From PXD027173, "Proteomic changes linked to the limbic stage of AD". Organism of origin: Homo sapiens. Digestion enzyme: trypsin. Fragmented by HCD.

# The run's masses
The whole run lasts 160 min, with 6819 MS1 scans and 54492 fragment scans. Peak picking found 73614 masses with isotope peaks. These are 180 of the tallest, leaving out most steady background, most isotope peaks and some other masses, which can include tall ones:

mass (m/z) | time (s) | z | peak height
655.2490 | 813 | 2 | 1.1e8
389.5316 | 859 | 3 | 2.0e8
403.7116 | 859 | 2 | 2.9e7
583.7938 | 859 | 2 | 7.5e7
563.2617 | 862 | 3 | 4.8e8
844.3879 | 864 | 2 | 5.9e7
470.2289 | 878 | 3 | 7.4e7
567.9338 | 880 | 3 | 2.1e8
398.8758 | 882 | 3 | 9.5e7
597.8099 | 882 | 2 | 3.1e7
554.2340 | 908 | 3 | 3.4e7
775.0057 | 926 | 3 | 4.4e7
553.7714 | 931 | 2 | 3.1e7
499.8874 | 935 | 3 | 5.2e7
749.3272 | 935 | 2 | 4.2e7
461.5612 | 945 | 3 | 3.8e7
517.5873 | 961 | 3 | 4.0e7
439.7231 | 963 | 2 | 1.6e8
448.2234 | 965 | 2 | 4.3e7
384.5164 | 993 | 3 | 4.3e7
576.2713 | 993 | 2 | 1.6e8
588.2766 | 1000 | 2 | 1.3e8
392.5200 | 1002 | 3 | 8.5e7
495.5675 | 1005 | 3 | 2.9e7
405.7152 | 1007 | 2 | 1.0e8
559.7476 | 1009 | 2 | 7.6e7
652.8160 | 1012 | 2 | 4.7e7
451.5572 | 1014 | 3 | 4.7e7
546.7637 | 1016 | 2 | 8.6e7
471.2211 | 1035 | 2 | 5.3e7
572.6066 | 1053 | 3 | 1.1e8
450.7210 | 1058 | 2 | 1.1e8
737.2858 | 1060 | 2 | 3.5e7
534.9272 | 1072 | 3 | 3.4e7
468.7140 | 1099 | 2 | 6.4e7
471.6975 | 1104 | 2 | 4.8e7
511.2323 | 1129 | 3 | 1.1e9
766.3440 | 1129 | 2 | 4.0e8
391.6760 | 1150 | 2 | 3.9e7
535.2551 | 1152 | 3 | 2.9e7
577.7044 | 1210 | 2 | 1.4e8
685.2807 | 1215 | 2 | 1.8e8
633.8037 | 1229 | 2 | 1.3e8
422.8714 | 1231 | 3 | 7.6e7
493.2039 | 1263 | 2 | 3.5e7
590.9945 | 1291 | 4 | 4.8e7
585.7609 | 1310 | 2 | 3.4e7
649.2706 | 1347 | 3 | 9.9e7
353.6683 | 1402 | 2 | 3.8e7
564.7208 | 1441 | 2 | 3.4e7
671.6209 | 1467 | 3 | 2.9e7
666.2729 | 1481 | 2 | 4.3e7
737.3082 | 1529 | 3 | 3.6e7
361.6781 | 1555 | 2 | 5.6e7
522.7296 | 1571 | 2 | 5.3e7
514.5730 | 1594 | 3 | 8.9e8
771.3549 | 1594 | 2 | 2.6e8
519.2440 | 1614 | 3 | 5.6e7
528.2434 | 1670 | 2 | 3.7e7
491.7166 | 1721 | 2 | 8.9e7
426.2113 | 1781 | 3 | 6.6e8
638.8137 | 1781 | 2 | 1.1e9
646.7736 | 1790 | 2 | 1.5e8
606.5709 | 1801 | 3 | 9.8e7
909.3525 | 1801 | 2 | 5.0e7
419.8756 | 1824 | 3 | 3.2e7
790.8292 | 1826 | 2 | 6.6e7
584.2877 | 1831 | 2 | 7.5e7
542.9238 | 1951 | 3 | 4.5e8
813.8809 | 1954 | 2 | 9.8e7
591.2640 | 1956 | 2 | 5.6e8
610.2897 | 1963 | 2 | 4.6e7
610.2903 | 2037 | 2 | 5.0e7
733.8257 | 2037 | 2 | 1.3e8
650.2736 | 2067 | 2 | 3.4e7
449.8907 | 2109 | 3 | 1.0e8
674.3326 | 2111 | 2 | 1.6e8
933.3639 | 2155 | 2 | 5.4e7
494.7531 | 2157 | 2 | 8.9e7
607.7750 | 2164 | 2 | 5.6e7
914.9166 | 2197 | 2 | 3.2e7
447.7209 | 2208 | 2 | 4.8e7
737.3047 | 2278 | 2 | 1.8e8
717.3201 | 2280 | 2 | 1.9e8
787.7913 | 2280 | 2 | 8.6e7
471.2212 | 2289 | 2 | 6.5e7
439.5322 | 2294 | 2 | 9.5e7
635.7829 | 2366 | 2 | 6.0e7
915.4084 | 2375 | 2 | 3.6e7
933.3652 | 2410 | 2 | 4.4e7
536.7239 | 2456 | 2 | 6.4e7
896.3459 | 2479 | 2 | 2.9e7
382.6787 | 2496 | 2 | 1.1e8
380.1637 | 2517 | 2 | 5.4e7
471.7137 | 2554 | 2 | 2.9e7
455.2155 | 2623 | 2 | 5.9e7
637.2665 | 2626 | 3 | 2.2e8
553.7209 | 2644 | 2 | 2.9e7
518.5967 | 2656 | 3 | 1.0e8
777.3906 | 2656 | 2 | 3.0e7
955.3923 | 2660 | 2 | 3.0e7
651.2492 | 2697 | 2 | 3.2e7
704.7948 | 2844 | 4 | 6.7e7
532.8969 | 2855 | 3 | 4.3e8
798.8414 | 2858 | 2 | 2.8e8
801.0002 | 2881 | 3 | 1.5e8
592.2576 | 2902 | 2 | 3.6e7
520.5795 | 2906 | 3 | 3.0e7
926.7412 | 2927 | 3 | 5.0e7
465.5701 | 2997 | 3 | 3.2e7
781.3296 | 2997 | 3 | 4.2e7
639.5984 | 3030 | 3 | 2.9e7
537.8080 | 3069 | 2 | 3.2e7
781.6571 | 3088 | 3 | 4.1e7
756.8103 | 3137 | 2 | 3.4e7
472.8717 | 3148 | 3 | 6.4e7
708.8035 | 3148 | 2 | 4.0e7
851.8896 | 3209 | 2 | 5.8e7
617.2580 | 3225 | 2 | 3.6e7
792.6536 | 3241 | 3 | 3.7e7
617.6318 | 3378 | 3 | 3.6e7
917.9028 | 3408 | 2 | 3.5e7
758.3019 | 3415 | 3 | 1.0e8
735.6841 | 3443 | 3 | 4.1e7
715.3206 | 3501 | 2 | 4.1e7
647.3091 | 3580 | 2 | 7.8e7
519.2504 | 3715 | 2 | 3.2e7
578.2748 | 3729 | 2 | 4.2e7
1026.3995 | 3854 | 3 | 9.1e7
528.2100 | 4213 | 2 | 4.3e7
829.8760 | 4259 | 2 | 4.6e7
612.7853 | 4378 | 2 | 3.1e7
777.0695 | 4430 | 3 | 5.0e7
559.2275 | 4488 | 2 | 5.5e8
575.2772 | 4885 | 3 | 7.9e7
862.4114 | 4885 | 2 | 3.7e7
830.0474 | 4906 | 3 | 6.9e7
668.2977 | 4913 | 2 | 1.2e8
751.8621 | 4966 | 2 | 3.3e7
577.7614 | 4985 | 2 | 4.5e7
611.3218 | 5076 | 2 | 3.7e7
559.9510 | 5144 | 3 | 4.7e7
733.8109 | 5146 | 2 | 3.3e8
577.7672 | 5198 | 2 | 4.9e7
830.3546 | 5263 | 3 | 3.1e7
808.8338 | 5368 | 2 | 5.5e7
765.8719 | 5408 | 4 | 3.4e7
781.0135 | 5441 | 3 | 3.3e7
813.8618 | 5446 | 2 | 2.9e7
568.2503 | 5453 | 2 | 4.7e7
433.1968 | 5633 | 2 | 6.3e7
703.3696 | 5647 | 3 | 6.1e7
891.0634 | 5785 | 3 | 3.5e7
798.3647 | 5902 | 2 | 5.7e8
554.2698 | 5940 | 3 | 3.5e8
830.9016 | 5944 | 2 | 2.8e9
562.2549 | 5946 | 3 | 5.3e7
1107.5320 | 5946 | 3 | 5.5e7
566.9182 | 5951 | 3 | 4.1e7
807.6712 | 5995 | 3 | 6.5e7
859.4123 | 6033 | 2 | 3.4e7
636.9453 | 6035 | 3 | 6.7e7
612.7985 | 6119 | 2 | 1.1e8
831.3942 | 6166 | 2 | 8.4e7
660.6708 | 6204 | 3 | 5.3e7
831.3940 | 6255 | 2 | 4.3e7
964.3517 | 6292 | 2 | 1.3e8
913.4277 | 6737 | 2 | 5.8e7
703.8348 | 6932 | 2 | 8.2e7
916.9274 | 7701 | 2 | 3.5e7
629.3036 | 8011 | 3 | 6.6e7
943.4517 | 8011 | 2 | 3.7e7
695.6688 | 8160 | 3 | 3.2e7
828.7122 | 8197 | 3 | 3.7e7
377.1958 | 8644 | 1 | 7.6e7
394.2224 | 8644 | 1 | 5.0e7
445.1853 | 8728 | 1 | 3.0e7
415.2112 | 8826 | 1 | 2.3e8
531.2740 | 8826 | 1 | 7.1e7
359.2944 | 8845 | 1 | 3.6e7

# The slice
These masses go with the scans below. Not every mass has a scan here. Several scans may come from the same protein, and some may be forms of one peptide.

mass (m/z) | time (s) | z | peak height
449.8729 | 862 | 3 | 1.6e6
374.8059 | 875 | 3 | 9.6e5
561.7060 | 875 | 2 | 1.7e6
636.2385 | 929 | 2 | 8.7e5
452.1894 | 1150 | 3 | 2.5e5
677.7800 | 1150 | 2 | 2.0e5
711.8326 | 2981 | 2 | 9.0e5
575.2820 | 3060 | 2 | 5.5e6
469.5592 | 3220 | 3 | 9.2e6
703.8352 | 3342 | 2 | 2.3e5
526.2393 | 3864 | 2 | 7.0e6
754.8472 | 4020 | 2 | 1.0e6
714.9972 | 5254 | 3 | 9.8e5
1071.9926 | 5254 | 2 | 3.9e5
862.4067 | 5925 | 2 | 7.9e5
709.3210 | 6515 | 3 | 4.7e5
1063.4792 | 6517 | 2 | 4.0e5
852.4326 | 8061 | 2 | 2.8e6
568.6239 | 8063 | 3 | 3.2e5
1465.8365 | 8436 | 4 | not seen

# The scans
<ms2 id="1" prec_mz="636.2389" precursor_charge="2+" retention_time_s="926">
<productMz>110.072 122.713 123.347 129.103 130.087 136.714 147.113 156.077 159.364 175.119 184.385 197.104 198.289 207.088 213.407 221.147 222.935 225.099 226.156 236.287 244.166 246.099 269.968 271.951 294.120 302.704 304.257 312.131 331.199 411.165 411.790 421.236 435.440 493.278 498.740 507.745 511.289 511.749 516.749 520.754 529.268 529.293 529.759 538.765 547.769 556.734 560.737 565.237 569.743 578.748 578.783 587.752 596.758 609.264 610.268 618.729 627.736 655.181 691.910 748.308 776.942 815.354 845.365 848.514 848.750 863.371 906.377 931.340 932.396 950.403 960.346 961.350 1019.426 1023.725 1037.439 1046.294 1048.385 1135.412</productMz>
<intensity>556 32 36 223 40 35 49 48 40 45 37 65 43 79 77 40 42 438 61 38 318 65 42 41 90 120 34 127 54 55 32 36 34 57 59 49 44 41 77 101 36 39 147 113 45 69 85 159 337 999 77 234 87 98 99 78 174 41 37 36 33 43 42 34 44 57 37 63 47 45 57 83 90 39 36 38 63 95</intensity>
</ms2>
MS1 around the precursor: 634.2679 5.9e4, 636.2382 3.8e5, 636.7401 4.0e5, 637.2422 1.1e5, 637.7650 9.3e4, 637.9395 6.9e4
Interpretation: HSSPSS(+79.97)PTS(+79.97)PK
ID confidence: 65%
Lower-ranked matches: HSSPSS(+79.97)PT(+79.97)SPK, probability 20%; HSSPS(+79.97)SPTS(+79.97)PK, probability 10%
From: Cyclin-dependent kinase 14 (CDK14, O94921)
Ions assigned, assuming the first:
110.072	immonium H
225.099	b2
244.166	y2
129.103	y1-18
565.237	b6-98
312.131	b3
609.264	y5
294.120	b3-18
207.088	b2-18
197.104	a2
226.156	y2-18
960.346	y8
411.165	y3
147.113	y1
511.289	y5-98
130.087	y1-17

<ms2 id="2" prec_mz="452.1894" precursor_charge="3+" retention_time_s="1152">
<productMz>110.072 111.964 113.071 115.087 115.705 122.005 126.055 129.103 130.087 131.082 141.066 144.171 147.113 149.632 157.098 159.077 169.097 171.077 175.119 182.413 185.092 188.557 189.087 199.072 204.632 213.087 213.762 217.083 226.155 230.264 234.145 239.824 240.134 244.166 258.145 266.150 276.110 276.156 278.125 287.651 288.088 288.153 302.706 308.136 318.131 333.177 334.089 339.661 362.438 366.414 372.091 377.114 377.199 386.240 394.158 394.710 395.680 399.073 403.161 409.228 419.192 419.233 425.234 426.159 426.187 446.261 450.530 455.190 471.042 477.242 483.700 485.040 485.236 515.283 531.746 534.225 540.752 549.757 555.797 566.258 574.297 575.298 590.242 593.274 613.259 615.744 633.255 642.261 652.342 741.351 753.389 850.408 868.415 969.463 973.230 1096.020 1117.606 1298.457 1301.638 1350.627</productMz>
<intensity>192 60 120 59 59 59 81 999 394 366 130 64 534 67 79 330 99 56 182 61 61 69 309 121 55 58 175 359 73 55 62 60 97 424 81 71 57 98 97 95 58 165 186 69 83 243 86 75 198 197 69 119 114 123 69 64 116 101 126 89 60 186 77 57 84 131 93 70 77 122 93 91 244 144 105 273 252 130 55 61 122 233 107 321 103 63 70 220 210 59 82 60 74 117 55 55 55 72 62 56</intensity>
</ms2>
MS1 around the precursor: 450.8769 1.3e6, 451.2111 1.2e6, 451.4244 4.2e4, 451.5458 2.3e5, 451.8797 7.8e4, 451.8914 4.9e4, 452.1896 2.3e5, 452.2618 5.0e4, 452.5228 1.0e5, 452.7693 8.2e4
Interpretation: ASETDTHS(+79.97)IGEK
ID confidence: 95%
From: BCL2/adenovirus E1B 19 kDa protein-interacting protein 3 (BNIP3, Q12983)
Ions assigned:
129.103	y1-18
147.113	y1
130.087	y1-17
131.082	a2
159.077	b2
593.274	y11-98^2
534.225	y9^2
485.236	y9-98^2
333.177	y3
642.261	y11^2
652.342	y6-98
110.072	immonium H
515.283	y5-98
446.261	y4
549.757	y10-98^2
141.066	b2-18
969.463	y9-98
377.199	y7-98^2
613.259	y5
276.156	y2
483.700	y8^2
426.187	y7^2
318.131	internal SET
753.389	y7-98
258.145	y2-18
868.415	y8-98
633.255	y11-18^2
455.190	internal TDTH

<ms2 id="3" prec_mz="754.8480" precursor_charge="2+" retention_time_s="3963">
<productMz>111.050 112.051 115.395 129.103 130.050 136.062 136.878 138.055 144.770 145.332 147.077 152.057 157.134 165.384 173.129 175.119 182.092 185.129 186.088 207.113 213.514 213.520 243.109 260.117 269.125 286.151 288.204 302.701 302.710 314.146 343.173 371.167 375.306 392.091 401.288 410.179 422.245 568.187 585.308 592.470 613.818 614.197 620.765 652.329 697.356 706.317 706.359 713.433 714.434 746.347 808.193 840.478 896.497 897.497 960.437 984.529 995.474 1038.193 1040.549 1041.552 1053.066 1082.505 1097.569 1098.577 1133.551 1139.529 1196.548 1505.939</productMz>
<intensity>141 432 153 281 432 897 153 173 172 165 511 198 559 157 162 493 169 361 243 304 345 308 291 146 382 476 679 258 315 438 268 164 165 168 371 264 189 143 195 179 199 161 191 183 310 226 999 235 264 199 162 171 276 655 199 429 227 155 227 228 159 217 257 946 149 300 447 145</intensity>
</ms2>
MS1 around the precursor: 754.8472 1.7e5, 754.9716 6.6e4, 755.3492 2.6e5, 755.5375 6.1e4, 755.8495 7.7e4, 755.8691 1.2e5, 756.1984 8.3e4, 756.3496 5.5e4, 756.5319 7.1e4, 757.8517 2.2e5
Interpretation: AGGGAGGSGGS(+79.97)GPSAILR
ID confidence: 80%
Lower-ranked matches: AGGGAGGS(+79.97)GGSGPSAILR, probability 20%
From: Voltage-dependent calcium channel gamma-8 subunit (CACNG8, Q8WXS5)
Ions assigned, assuming the first:
288.204	y2
175.119	y1
286.151	a5
314.146	b5
401.288	y3
243.109	b4
896.497	y10-98
343.173	a6
410.179	b7-18
1097.569	y13-98
186.088	b3
713.433	y7
1041.552	y12-98 M+1
1040.549	y12-98
371.167	b6

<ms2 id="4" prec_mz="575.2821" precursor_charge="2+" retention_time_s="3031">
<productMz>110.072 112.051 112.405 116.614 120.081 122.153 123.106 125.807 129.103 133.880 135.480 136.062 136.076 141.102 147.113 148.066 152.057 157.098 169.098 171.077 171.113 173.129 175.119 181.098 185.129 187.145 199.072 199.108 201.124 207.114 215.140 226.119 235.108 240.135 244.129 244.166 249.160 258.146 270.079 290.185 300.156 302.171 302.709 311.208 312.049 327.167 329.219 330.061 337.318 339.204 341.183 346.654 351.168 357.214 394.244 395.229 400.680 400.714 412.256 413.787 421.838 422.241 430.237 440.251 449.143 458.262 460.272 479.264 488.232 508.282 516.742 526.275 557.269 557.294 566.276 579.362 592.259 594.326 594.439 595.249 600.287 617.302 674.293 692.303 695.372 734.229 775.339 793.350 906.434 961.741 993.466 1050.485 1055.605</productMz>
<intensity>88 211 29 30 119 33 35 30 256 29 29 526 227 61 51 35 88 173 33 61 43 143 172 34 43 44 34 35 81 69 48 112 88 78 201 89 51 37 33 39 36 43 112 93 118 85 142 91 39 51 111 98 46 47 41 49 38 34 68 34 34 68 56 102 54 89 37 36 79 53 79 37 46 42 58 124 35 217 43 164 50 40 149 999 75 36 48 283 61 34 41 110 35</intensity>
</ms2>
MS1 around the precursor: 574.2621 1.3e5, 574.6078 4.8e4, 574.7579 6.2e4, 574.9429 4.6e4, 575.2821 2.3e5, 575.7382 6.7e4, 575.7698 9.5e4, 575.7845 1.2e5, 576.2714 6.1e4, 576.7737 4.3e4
Interpretation: VGSLTPPSS(+79.97)PK
ID confidence: 75%
Lower-ranked matches: VGSLTPPS(+79.97)SPK, probability 20%
From: AP2-associated protein kinase 1 (AAK1, Q2M2I8)
Ions assigned, assuming the first:
692.303	y6
793.350	y7
129.103	a2
594.326	y6-98
244.129	b3
157.098	b2
595.249	y5
674.293	y6-18
173.129	internal SL-28
329.219	a4
226.119	b3-18
1050.485	y10
440.251	b5-18
346.654	y6^2
458.262	b5
244.166	y2
201.124	internal SL
516.742	y10-18^2
488.232	y9-18^2
240.135	internal GSL-18
695.372	y7-98
906.434	y8
566.276	parent-18^2
449.143	internal PPSS(+79.97)
147.113	y1
339.204	b4-18
215.140	internal LT
775.339	y7-18
357.214	b4
187.145	internal LT-28
171.113	internal TP-28
302.171	internal SLT
993.466	y9
258.146	internal GSL
199.108	internal TP
181.098	internal TP-18

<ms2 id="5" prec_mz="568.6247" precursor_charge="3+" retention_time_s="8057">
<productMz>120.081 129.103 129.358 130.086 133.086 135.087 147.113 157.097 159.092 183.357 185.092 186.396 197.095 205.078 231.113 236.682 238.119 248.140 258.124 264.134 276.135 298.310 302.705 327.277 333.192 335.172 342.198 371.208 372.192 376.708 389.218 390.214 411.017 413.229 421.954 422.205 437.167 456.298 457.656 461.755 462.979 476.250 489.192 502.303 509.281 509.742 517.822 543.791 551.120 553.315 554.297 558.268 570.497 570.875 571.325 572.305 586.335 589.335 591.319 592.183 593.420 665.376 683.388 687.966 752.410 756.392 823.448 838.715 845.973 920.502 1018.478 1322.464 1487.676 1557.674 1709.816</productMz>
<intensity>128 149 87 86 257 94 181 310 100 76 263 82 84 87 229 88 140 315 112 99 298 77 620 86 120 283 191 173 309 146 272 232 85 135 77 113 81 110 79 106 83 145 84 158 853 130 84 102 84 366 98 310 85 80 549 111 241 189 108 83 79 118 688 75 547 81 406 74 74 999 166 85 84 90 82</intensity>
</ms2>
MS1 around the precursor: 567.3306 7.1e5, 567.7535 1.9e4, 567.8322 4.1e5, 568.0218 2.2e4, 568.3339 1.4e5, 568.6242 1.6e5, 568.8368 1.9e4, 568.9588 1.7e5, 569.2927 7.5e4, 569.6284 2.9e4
Interpretation: QFLISPPAS(+79.97)PPVGWK
ID confidence: 99%
From: Calcipressin-1 (RCAN1, P53805) (or a close relative)
Ions assigned:
920.502	y9-98
509.281	y10-98^2
683.388	y6
571.325	b5-18
752.410	y7-98
823.448	y8-98
248.140	a2
157.097	internal VG
558.268	y10^2
372.192	b3-17
276.135	b2
389.218	b3
185.092	internal SP
586.335	y5
390.214	y3
342.198	y6^2
589.335	b5
147.113	y1
371.208	b3-18
1018.478	y9
502.303	b4
129.103	y1-18
376.708	y7-98^2
509.742	y9^2
120.081	immonium F
333.192	y2
258.124	b2-18
572.305	b5-17
159.092	immonium W
130.086	y1-17

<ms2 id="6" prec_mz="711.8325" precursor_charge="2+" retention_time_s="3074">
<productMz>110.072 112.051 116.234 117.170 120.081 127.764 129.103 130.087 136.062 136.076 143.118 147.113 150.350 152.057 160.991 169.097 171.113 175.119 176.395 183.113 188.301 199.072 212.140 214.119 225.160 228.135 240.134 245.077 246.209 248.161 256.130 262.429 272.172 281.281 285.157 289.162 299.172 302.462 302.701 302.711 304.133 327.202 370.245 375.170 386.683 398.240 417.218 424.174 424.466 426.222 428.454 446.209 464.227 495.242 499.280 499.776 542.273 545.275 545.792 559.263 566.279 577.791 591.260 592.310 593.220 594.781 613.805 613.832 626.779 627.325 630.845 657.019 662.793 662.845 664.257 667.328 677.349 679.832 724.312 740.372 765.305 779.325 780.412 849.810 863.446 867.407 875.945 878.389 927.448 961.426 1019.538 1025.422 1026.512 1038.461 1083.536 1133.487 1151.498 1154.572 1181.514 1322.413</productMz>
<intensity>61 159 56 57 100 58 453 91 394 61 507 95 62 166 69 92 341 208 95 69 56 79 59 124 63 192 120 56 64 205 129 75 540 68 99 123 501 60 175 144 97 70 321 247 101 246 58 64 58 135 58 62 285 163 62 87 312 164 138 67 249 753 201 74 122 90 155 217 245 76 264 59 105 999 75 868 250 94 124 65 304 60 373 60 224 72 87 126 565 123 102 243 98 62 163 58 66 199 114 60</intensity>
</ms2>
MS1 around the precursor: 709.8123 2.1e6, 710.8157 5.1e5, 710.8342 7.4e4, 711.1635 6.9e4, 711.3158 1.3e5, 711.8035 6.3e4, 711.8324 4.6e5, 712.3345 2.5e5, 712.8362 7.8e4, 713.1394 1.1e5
Interpretation: AVAGVM(+15.99)ITAS(+79.97)HNR
ID confidence: 99%
From: Glucose 1,6-bisphosphate synthase (PGM2L1, Q6PCE3)
Ions assigned:
662.845	parent-98^2
667.328	y6-98
577.791	y11-98^2
927.448	y8-98
143.118	a2
299.172	b4
780.412	y7-98
171.113	b2
370.245	a5
542.273	y10-98^2
765.305	y6
464.227	y8-98^2
566.279	y5-98
375.170	internal AGVM(+15.99)
398.240	b5
626.779	y11^2
1025.422	y8
175.119	y1
591.260	y10^2
1154.572	y11-98
228.135	internal VAG
545.275	b6
1083.536	y10-98
495.242	y4-98
426.222	y3
878.389	y7
289.162	y2
961.426	y8-64
593.220	y4
1181.514	y10
1026.512	y9-98
304.133	internal GVM(+15.99)
679.832	parent-64^2
594.781	y11-64^2
627.325	y12-98^2
664.257	y5
327.202	internal VAGV
559.263	y10-64^2
110.072	immonium H
417.218	internal GVM(+15.99)I

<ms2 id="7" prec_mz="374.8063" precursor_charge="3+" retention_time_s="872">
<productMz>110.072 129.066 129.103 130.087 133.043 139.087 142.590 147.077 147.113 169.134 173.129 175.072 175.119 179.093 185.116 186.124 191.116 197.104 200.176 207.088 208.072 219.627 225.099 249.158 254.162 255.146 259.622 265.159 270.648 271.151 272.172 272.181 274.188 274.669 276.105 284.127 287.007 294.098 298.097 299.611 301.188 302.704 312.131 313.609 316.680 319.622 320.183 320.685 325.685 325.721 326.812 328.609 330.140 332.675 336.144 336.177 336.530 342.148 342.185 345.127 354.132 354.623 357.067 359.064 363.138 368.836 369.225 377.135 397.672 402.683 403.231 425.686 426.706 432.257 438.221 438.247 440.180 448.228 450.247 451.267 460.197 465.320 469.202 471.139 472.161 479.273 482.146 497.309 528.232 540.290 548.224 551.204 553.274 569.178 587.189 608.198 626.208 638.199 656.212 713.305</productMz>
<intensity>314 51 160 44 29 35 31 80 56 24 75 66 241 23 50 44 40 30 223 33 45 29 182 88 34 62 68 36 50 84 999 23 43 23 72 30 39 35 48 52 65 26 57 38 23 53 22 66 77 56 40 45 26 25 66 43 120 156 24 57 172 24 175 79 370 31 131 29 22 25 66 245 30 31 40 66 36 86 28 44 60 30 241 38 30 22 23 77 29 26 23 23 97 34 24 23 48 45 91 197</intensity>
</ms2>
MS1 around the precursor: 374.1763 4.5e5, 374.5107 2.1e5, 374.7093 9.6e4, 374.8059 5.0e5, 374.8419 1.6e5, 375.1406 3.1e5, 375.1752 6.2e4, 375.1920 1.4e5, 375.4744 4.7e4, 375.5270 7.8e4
Interpretation: SSHC(+57.02)DS(+79.97)PPR
ID confidence: 99%
From: BCL2/adenovirus E1B 19 kDa protein-interacting protein 3 (BNIP3, Q12983)
Ions assigned:
272.172	y2
110.072	immonium H
425.686	y7-98^2
175.119	y1
469.202	y8-98^2
713.305	y6-98
225.099	internal SH
342.148	parent-98^3
369.225	y3
553.274	y5-98
656.212	b6-98
147.077	a2
438.247	y4-98
175.072	b2
255.146	y2-17
312.131	b3
185.116	y3^2
298.097	internal HC(+57.02)
328.609	b6-98^2
294.098	b5^2
254.162	y2-18
569.178	b5-18
207.088	internal SH-18
197.104	internal SH-28
472.161	b4
133.043	immonium C(cam)
219.627	y4-98^2
377.135	b7-98^2
587.189	b5

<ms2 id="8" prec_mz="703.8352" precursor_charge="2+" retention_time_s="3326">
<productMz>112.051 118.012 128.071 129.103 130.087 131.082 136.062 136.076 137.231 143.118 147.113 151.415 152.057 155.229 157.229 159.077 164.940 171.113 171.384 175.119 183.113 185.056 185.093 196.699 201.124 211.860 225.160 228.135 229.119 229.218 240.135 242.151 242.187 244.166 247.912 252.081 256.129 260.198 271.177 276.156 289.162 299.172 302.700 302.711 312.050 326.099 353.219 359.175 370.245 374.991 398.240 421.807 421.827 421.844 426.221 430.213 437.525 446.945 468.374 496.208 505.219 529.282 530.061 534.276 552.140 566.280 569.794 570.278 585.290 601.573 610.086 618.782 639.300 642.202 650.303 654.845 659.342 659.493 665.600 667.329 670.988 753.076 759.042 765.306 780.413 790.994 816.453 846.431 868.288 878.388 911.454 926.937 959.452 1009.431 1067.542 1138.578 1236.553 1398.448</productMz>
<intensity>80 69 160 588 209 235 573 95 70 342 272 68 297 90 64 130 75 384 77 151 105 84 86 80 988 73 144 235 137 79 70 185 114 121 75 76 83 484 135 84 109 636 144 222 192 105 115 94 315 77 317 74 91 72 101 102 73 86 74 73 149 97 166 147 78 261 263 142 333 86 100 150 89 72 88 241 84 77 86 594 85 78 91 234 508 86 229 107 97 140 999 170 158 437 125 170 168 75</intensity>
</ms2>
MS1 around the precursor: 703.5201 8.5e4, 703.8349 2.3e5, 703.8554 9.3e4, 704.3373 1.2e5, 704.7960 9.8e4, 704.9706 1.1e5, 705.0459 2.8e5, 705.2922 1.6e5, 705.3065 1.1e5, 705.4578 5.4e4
Against scan 6, the neutral mass is about 15.99 Da lighter. Recurring here: scan 6's b2, b4, b5, y1, y2, y3, y6 and y7. Shifted by that mass, divided by the ion's charge: scan 6's b6 to 529.282, y8 to 1009.431, y11^2 to 618.782.
Interpretation: AVAGVMITAS(+79.97)HNR
ID confidence: 98%
From: Glucose 1,6-bisphosphate synthase (PGM2L1, Q6PCE3)
Ions assigned:
911.454	y8-98
299.172	b4
667.329	y6-98
780.413	y7-98
1009.431	y8
171.113	b2
143.118	a2
398.240	b5
370.245	a5
569.794	y11-98^2
566.280	y5-98
654.845	parent-98^2
228.135	internal VAG
765.306	y6
242.151	b3
1138.578	y11-98
1236.553	y11
175.119	y1
618.782	y11^2
505.219	y8^2
534.276	y10-98^2
878.388	y7
271.177	a4
1067.542	y10-98
289.162	y2
426.221	y3
529.282	b6
359.175	internal AGVM
496.208	y8-18^2

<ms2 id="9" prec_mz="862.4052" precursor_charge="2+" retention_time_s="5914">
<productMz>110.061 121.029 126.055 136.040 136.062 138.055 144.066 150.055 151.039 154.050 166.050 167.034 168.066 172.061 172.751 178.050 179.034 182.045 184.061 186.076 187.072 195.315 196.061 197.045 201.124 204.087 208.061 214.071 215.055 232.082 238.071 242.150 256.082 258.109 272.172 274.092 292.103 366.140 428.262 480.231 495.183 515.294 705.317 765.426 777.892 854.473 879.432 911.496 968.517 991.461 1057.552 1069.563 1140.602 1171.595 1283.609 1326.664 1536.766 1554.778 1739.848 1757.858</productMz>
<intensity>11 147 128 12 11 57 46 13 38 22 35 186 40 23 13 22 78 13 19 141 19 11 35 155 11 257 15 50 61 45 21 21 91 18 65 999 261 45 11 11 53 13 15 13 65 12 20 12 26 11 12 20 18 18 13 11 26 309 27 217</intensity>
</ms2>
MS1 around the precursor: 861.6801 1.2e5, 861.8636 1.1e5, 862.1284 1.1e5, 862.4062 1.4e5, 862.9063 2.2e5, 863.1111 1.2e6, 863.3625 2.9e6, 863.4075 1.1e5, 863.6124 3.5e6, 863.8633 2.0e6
Interpretation: LQESFQGAPDVIS(+79.97)PR
ID confidence: 55%
Lower-ranked matches: LQES(+79.97)FQGAPDVISPR, probability 35%
From: Tripartite motif-containing protein 46 (TRIM46, Q7Z4K8)
Ions assigned, assuming the first:
272.172	y2
242.150	b2
765.426	y7-98
991.461	y9

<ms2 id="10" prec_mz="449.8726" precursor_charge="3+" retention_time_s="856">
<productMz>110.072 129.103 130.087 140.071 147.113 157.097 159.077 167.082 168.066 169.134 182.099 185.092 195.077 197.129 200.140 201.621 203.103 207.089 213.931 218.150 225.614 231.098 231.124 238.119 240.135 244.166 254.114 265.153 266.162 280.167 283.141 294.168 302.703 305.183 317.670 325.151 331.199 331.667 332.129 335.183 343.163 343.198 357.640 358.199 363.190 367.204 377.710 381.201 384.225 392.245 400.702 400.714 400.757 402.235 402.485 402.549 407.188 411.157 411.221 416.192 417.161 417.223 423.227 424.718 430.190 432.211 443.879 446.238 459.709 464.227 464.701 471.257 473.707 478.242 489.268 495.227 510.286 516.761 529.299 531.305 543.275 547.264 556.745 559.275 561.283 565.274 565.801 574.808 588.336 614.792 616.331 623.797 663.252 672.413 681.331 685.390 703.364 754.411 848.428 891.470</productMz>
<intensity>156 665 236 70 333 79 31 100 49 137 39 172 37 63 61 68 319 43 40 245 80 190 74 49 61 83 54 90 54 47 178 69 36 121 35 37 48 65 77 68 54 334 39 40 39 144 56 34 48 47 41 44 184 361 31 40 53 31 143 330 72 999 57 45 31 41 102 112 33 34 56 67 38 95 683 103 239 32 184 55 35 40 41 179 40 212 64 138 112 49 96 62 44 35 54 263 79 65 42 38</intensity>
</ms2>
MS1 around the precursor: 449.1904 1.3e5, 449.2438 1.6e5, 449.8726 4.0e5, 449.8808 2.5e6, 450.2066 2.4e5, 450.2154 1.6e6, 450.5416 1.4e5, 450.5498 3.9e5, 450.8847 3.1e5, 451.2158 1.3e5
Interpretation: RHSS(+79.97)PSSPTSPK
ID confidence: 85%
Lower-ranked matches: RHS(+79.97)SPSSPTSPK, probability 10%
From: Cyclin-dependent kinase 14 (CDK14, O94921)
Ions assigned, assuming the first:
129.103	y1-18
147.113	y1
130.087	y1-17
529.299	y5
110.072	immonium H
616.331	y6
265.153	y5^2
244.166	y2
225.614	b4-98^2
157.097	y3-18^2
703.364	y7
294.168	b2
331.199	y3
400.714	y8^2
357.640	b6-18^2
363.190	b3-18
182.099	b3-18^2
381.201	b3

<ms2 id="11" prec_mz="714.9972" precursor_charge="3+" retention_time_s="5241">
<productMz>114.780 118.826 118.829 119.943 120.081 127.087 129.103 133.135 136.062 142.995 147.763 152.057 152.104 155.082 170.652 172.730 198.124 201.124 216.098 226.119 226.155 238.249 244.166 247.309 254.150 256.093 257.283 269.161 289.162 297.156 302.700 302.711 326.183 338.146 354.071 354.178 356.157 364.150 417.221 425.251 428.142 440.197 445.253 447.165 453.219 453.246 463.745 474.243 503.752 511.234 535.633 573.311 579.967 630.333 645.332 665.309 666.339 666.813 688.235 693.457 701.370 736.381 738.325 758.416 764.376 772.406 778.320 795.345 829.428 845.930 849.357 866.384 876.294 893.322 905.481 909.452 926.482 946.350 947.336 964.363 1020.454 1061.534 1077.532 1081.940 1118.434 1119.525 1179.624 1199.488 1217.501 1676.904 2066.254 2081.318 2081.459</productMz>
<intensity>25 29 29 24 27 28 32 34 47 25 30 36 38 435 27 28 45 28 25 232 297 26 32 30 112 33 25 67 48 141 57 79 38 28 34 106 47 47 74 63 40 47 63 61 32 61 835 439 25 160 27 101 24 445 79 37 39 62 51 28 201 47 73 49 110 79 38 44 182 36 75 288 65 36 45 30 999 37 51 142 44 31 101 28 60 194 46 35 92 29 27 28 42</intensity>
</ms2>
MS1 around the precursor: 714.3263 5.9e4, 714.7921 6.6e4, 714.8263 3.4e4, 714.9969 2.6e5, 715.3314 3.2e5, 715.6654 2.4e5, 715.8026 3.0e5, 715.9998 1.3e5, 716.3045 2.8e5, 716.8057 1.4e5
Interpretation: QSGT(+79.97)PPGMGAPGVPGAAGVGGAGGR
ID confidence: 99%
From: RAB11-binding protein RELCH (RELCH, Q9P260)
Ions assigned:
926.482	y12
463.745	y12^2
630.333	y8
474.243	y6
155.082	internal PG
866.384	b10-98
226.119	internal GAP
701.370	y9
1119.525	b13-98
829.428	y11
511.234	internal PPGMGA
964.363	b10
297.156	internal PGAA
254.150	internal PGV
354.178	internal PGAAG
573.311	y7
1217.501	b13
772.406	y10
417.221	y5
738.325	b8-98
876.294	b9-17
453.246	internal PGAAGV
1118.434	b12
688.235	b7-17
947.336	b10-17
289.162	y3
440.197	internal PPGMG
356.157	b4-98
1179.624	y15
1020.454	b12-98
795.345	b9-98
946.350	b10-18
893.322	b9
1199.488	b13-18
256.093	b3-17
909.452	y12-17
127.087	internal PG-28
216.098	b2

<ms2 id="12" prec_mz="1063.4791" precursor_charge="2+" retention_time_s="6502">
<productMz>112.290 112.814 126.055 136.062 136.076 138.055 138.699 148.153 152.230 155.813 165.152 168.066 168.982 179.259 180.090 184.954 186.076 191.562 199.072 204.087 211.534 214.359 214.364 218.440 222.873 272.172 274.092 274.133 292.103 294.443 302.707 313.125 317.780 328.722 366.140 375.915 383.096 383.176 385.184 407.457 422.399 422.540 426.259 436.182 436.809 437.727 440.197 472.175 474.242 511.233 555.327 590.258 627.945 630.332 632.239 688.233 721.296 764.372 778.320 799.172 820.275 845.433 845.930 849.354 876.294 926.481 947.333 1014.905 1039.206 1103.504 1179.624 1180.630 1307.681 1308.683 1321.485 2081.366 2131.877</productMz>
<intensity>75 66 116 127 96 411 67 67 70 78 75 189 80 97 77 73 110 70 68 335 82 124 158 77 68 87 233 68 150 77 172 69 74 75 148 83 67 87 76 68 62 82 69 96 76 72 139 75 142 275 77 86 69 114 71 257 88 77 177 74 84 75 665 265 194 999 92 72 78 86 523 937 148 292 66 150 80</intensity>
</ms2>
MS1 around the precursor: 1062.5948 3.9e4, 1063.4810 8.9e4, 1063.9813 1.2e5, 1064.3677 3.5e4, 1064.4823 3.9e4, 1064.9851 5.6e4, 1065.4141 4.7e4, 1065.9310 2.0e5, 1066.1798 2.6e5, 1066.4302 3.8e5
Relative to scan 11, this peptide measures about 17.03 Da lighter. The peaks in common include scan 11's y6, y8, y12 and y15. Shifted by that mass: that scan's b2 to 199.072, b9 to 876.294, b10 to 947.333.
Interpretation: (-17.03)-QSGT(+79.97)PPGMGAPGVPGAAGVGGAGGR
ID confidence: 90%
From: RAB11-binding protein RELCH (RELCH, Q9P260)
Ions assigned:
926.481	y12
1179.624	y15
511.233	internal PPGMGA
849.354	b10-98
688.233	b7
876.294	b9
778.320	b9-98
1307.681	y17
474.242	y6
440.197	internal PPGMG
630.332	y8
436.182	b5-98
947.333	b10
721.296	b8-98
383.176	internal PPGM
590.258	b7-98
845.433	y21^2
199.072	b2

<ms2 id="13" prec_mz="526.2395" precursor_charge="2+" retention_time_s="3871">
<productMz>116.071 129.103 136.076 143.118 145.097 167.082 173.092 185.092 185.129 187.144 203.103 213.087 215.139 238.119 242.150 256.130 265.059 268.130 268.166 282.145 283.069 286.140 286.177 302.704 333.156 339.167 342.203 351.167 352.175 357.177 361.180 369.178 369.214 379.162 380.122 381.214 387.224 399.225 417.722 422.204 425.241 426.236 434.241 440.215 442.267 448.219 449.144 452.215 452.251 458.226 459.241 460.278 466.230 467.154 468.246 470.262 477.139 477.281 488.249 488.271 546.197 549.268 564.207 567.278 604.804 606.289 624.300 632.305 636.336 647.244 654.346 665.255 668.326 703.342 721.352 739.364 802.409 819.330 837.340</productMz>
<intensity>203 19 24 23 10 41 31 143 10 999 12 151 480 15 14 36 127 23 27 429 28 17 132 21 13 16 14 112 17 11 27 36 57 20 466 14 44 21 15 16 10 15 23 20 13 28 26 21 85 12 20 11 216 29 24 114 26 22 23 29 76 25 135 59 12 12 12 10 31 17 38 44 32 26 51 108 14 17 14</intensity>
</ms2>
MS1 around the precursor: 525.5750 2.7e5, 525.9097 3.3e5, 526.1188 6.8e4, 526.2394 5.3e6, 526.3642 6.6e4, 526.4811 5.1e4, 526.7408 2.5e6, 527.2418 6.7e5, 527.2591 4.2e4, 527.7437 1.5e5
Interpretation: LTPGHY(+79.97)QR
ID confidence: 70%
Lower-ranked matches: something else, probability 30%
From: ATP-binding cassette sub-family A member 13 (ABCA13, Q86UQ4), if the peptide is right
Ions assigned:
187.144	a2
215.139	b2
546.197	y3
369.214	b4
665.255	y4-18
256.130	internal TPG
488.271	b5-18
136.076	immonium Y
238.119	internal TPG-18
837.340	y6

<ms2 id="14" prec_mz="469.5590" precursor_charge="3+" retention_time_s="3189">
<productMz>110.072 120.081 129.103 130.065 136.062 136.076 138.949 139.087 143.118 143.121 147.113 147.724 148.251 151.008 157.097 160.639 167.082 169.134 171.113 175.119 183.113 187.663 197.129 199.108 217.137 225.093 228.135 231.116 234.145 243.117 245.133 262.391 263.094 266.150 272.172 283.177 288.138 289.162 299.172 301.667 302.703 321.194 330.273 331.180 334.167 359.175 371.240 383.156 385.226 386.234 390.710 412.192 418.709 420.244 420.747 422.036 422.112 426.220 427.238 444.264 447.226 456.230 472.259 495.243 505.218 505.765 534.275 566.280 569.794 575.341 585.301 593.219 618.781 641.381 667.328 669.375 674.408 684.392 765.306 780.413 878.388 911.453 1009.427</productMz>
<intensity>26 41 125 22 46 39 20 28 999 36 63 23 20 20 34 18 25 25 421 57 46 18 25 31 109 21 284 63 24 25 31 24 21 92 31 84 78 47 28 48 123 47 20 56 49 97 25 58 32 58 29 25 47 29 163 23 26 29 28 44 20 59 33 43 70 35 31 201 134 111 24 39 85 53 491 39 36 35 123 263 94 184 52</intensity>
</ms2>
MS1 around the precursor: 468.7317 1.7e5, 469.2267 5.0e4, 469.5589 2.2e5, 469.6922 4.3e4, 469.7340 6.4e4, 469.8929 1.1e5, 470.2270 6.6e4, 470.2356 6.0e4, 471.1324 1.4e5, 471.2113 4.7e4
Same neutral mass as scan 8, at another charge, but 2 min earlier. Shared peaks include that scan's y1, y2, y3, y6, y7, y8, y8^2 and y11^2.
Interpretation: AVAGVMITAS(+79.97)HNR
ID confidence: 99%
From: Glucose 1,6-bisphosphate synthase (PGM2L1, Q6PCE3)
Ions assigned:
143.118	a2
667.328	y6-98
171.113	b2
228.135	internal VAG
780.413	y7-98
566.280	y5-98
911.453	y8-98
569.794	y11-98^2
129.103	internal GV-28
765.306	y6
217.137	internal MI-28
359.175	internal AGVM
878.388	y7
618.781	y11^2
288.138	internal GVM
505.218	y8^2
231.116	internal VM
456.230	y8-98^2
383.156	y6^2
175.119	y1
1009.427	y8
334.167	y6-98^2
289.162	y2
495.243	y4-98
593.219	y4
505.765	y9-98^2
157.097	internal GV
534.275	y10-98^2
245.133	internal MI
426.220	y3
390.710	y7-98^2
299.172	b4
110.072	immonium H

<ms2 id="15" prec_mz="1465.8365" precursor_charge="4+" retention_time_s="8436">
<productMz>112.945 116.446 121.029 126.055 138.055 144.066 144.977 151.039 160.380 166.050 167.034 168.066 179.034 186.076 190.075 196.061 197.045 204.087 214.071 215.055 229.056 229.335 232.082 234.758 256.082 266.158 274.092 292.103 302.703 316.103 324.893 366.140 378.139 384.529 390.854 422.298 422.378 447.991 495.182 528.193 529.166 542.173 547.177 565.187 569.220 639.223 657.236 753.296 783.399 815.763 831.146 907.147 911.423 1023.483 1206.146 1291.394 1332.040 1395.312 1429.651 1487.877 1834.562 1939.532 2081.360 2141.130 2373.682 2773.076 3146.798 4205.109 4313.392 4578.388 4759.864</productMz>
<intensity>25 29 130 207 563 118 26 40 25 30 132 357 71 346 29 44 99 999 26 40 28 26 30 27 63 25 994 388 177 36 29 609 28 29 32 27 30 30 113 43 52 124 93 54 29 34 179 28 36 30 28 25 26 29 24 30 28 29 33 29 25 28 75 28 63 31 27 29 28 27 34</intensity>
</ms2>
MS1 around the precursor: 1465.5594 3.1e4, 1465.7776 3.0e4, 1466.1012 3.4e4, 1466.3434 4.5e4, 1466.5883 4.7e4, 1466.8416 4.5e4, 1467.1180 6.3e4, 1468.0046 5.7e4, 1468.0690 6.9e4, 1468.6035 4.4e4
Interpretation: not identified

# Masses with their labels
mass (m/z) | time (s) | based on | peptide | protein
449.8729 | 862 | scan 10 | RHSS(+79.97)PSSPTSPK (site uncertain) | CDK14
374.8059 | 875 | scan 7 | SSHC(+57.02)DS(+79.97)PPR | BNIP3
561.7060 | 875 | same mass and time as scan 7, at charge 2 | SSHC(+57.02)DS(+79.97)PPR | BNIP3
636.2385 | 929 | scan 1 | HSSPSS(+79.97)PTS(+79.97)PK (site uncertain) | CDK14
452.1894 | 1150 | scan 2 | ASETDTHS(+79.97)IGEK | BNIP3
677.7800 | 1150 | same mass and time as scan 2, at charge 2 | ASETDTHS(+79.97)IGEK | BNIP3
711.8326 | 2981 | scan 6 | AVAGVM(+15.99)ITAS(+79.97)HNR | PGM2L1
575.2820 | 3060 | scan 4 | VGSLTPPSS(+79.97)PK (site uncertain) | AAK1
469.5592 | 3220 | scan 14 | AVAGVMITAS(+79.97)HNR | PGM2L1
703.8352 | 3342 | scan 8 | AVAGVMITAS(+79.97)HNR | PGM2L1
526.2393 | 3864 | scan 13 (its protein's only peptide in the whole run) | LTPGHY(+79.97)QR (uncertain) | ABCA13, if the peptide is right (rests on one peptide)
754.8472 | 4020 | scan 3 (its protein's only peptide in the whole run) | AGGGAGGSGGS(+79.97)GPSAILR (site uncertain) | CACNG8 (rests on one peptide)
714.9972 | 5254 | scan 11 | QSGT(+79.97)PPGMGAPGVPGAAGVGGAGGR | RELCH
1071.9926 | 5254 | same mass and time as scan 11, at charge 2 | QSGT(+79.97)PPGMGAPGVPGAAGVGGAGGR | RELCH
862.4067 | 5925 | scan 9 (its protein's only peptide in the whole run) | LQESFQGAPDVIS(+79.97)PR (site uncertain) | TRIM46 (rests on one peptide)
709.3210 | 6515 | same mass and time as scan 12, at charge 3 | (-17.03)-QSGT(+79.97)PPGMGAPGVPGAAGVGGAGGR | RELCH
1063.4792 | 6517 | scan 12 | (-17.03)-QSGT(+79.97)PPGMGAPGVPGAAGVGGAGGR | RELCH
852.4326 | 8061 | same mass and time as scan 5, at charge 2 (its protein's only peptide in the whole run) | QFLISPPAS(+79.97)PPVGWK | RCAN1 (or a close relative) (rests on one peptide)
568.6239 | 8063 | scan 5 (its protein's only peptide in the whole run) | QFLISPPAS(+79.97)PPVGWK | RCAN1 (or a close relative) (rests on one peptide)
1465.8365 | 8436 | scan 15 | unlabelled | -

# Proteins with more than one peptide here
- Scans 1 and 10: 2 peptides of Cyclin-dependent kinase 14 (CDK14, O94921). These scans cover residues 117-128 of its 469 residues.
- Scans 2 and 7: 2 peptides of BCL2/adenovirus E1B 19 kDa protein-interacting protein 3 (BNIP3, Q12983). These scans cover residues 61-69 and 79-90 of its 194 residues.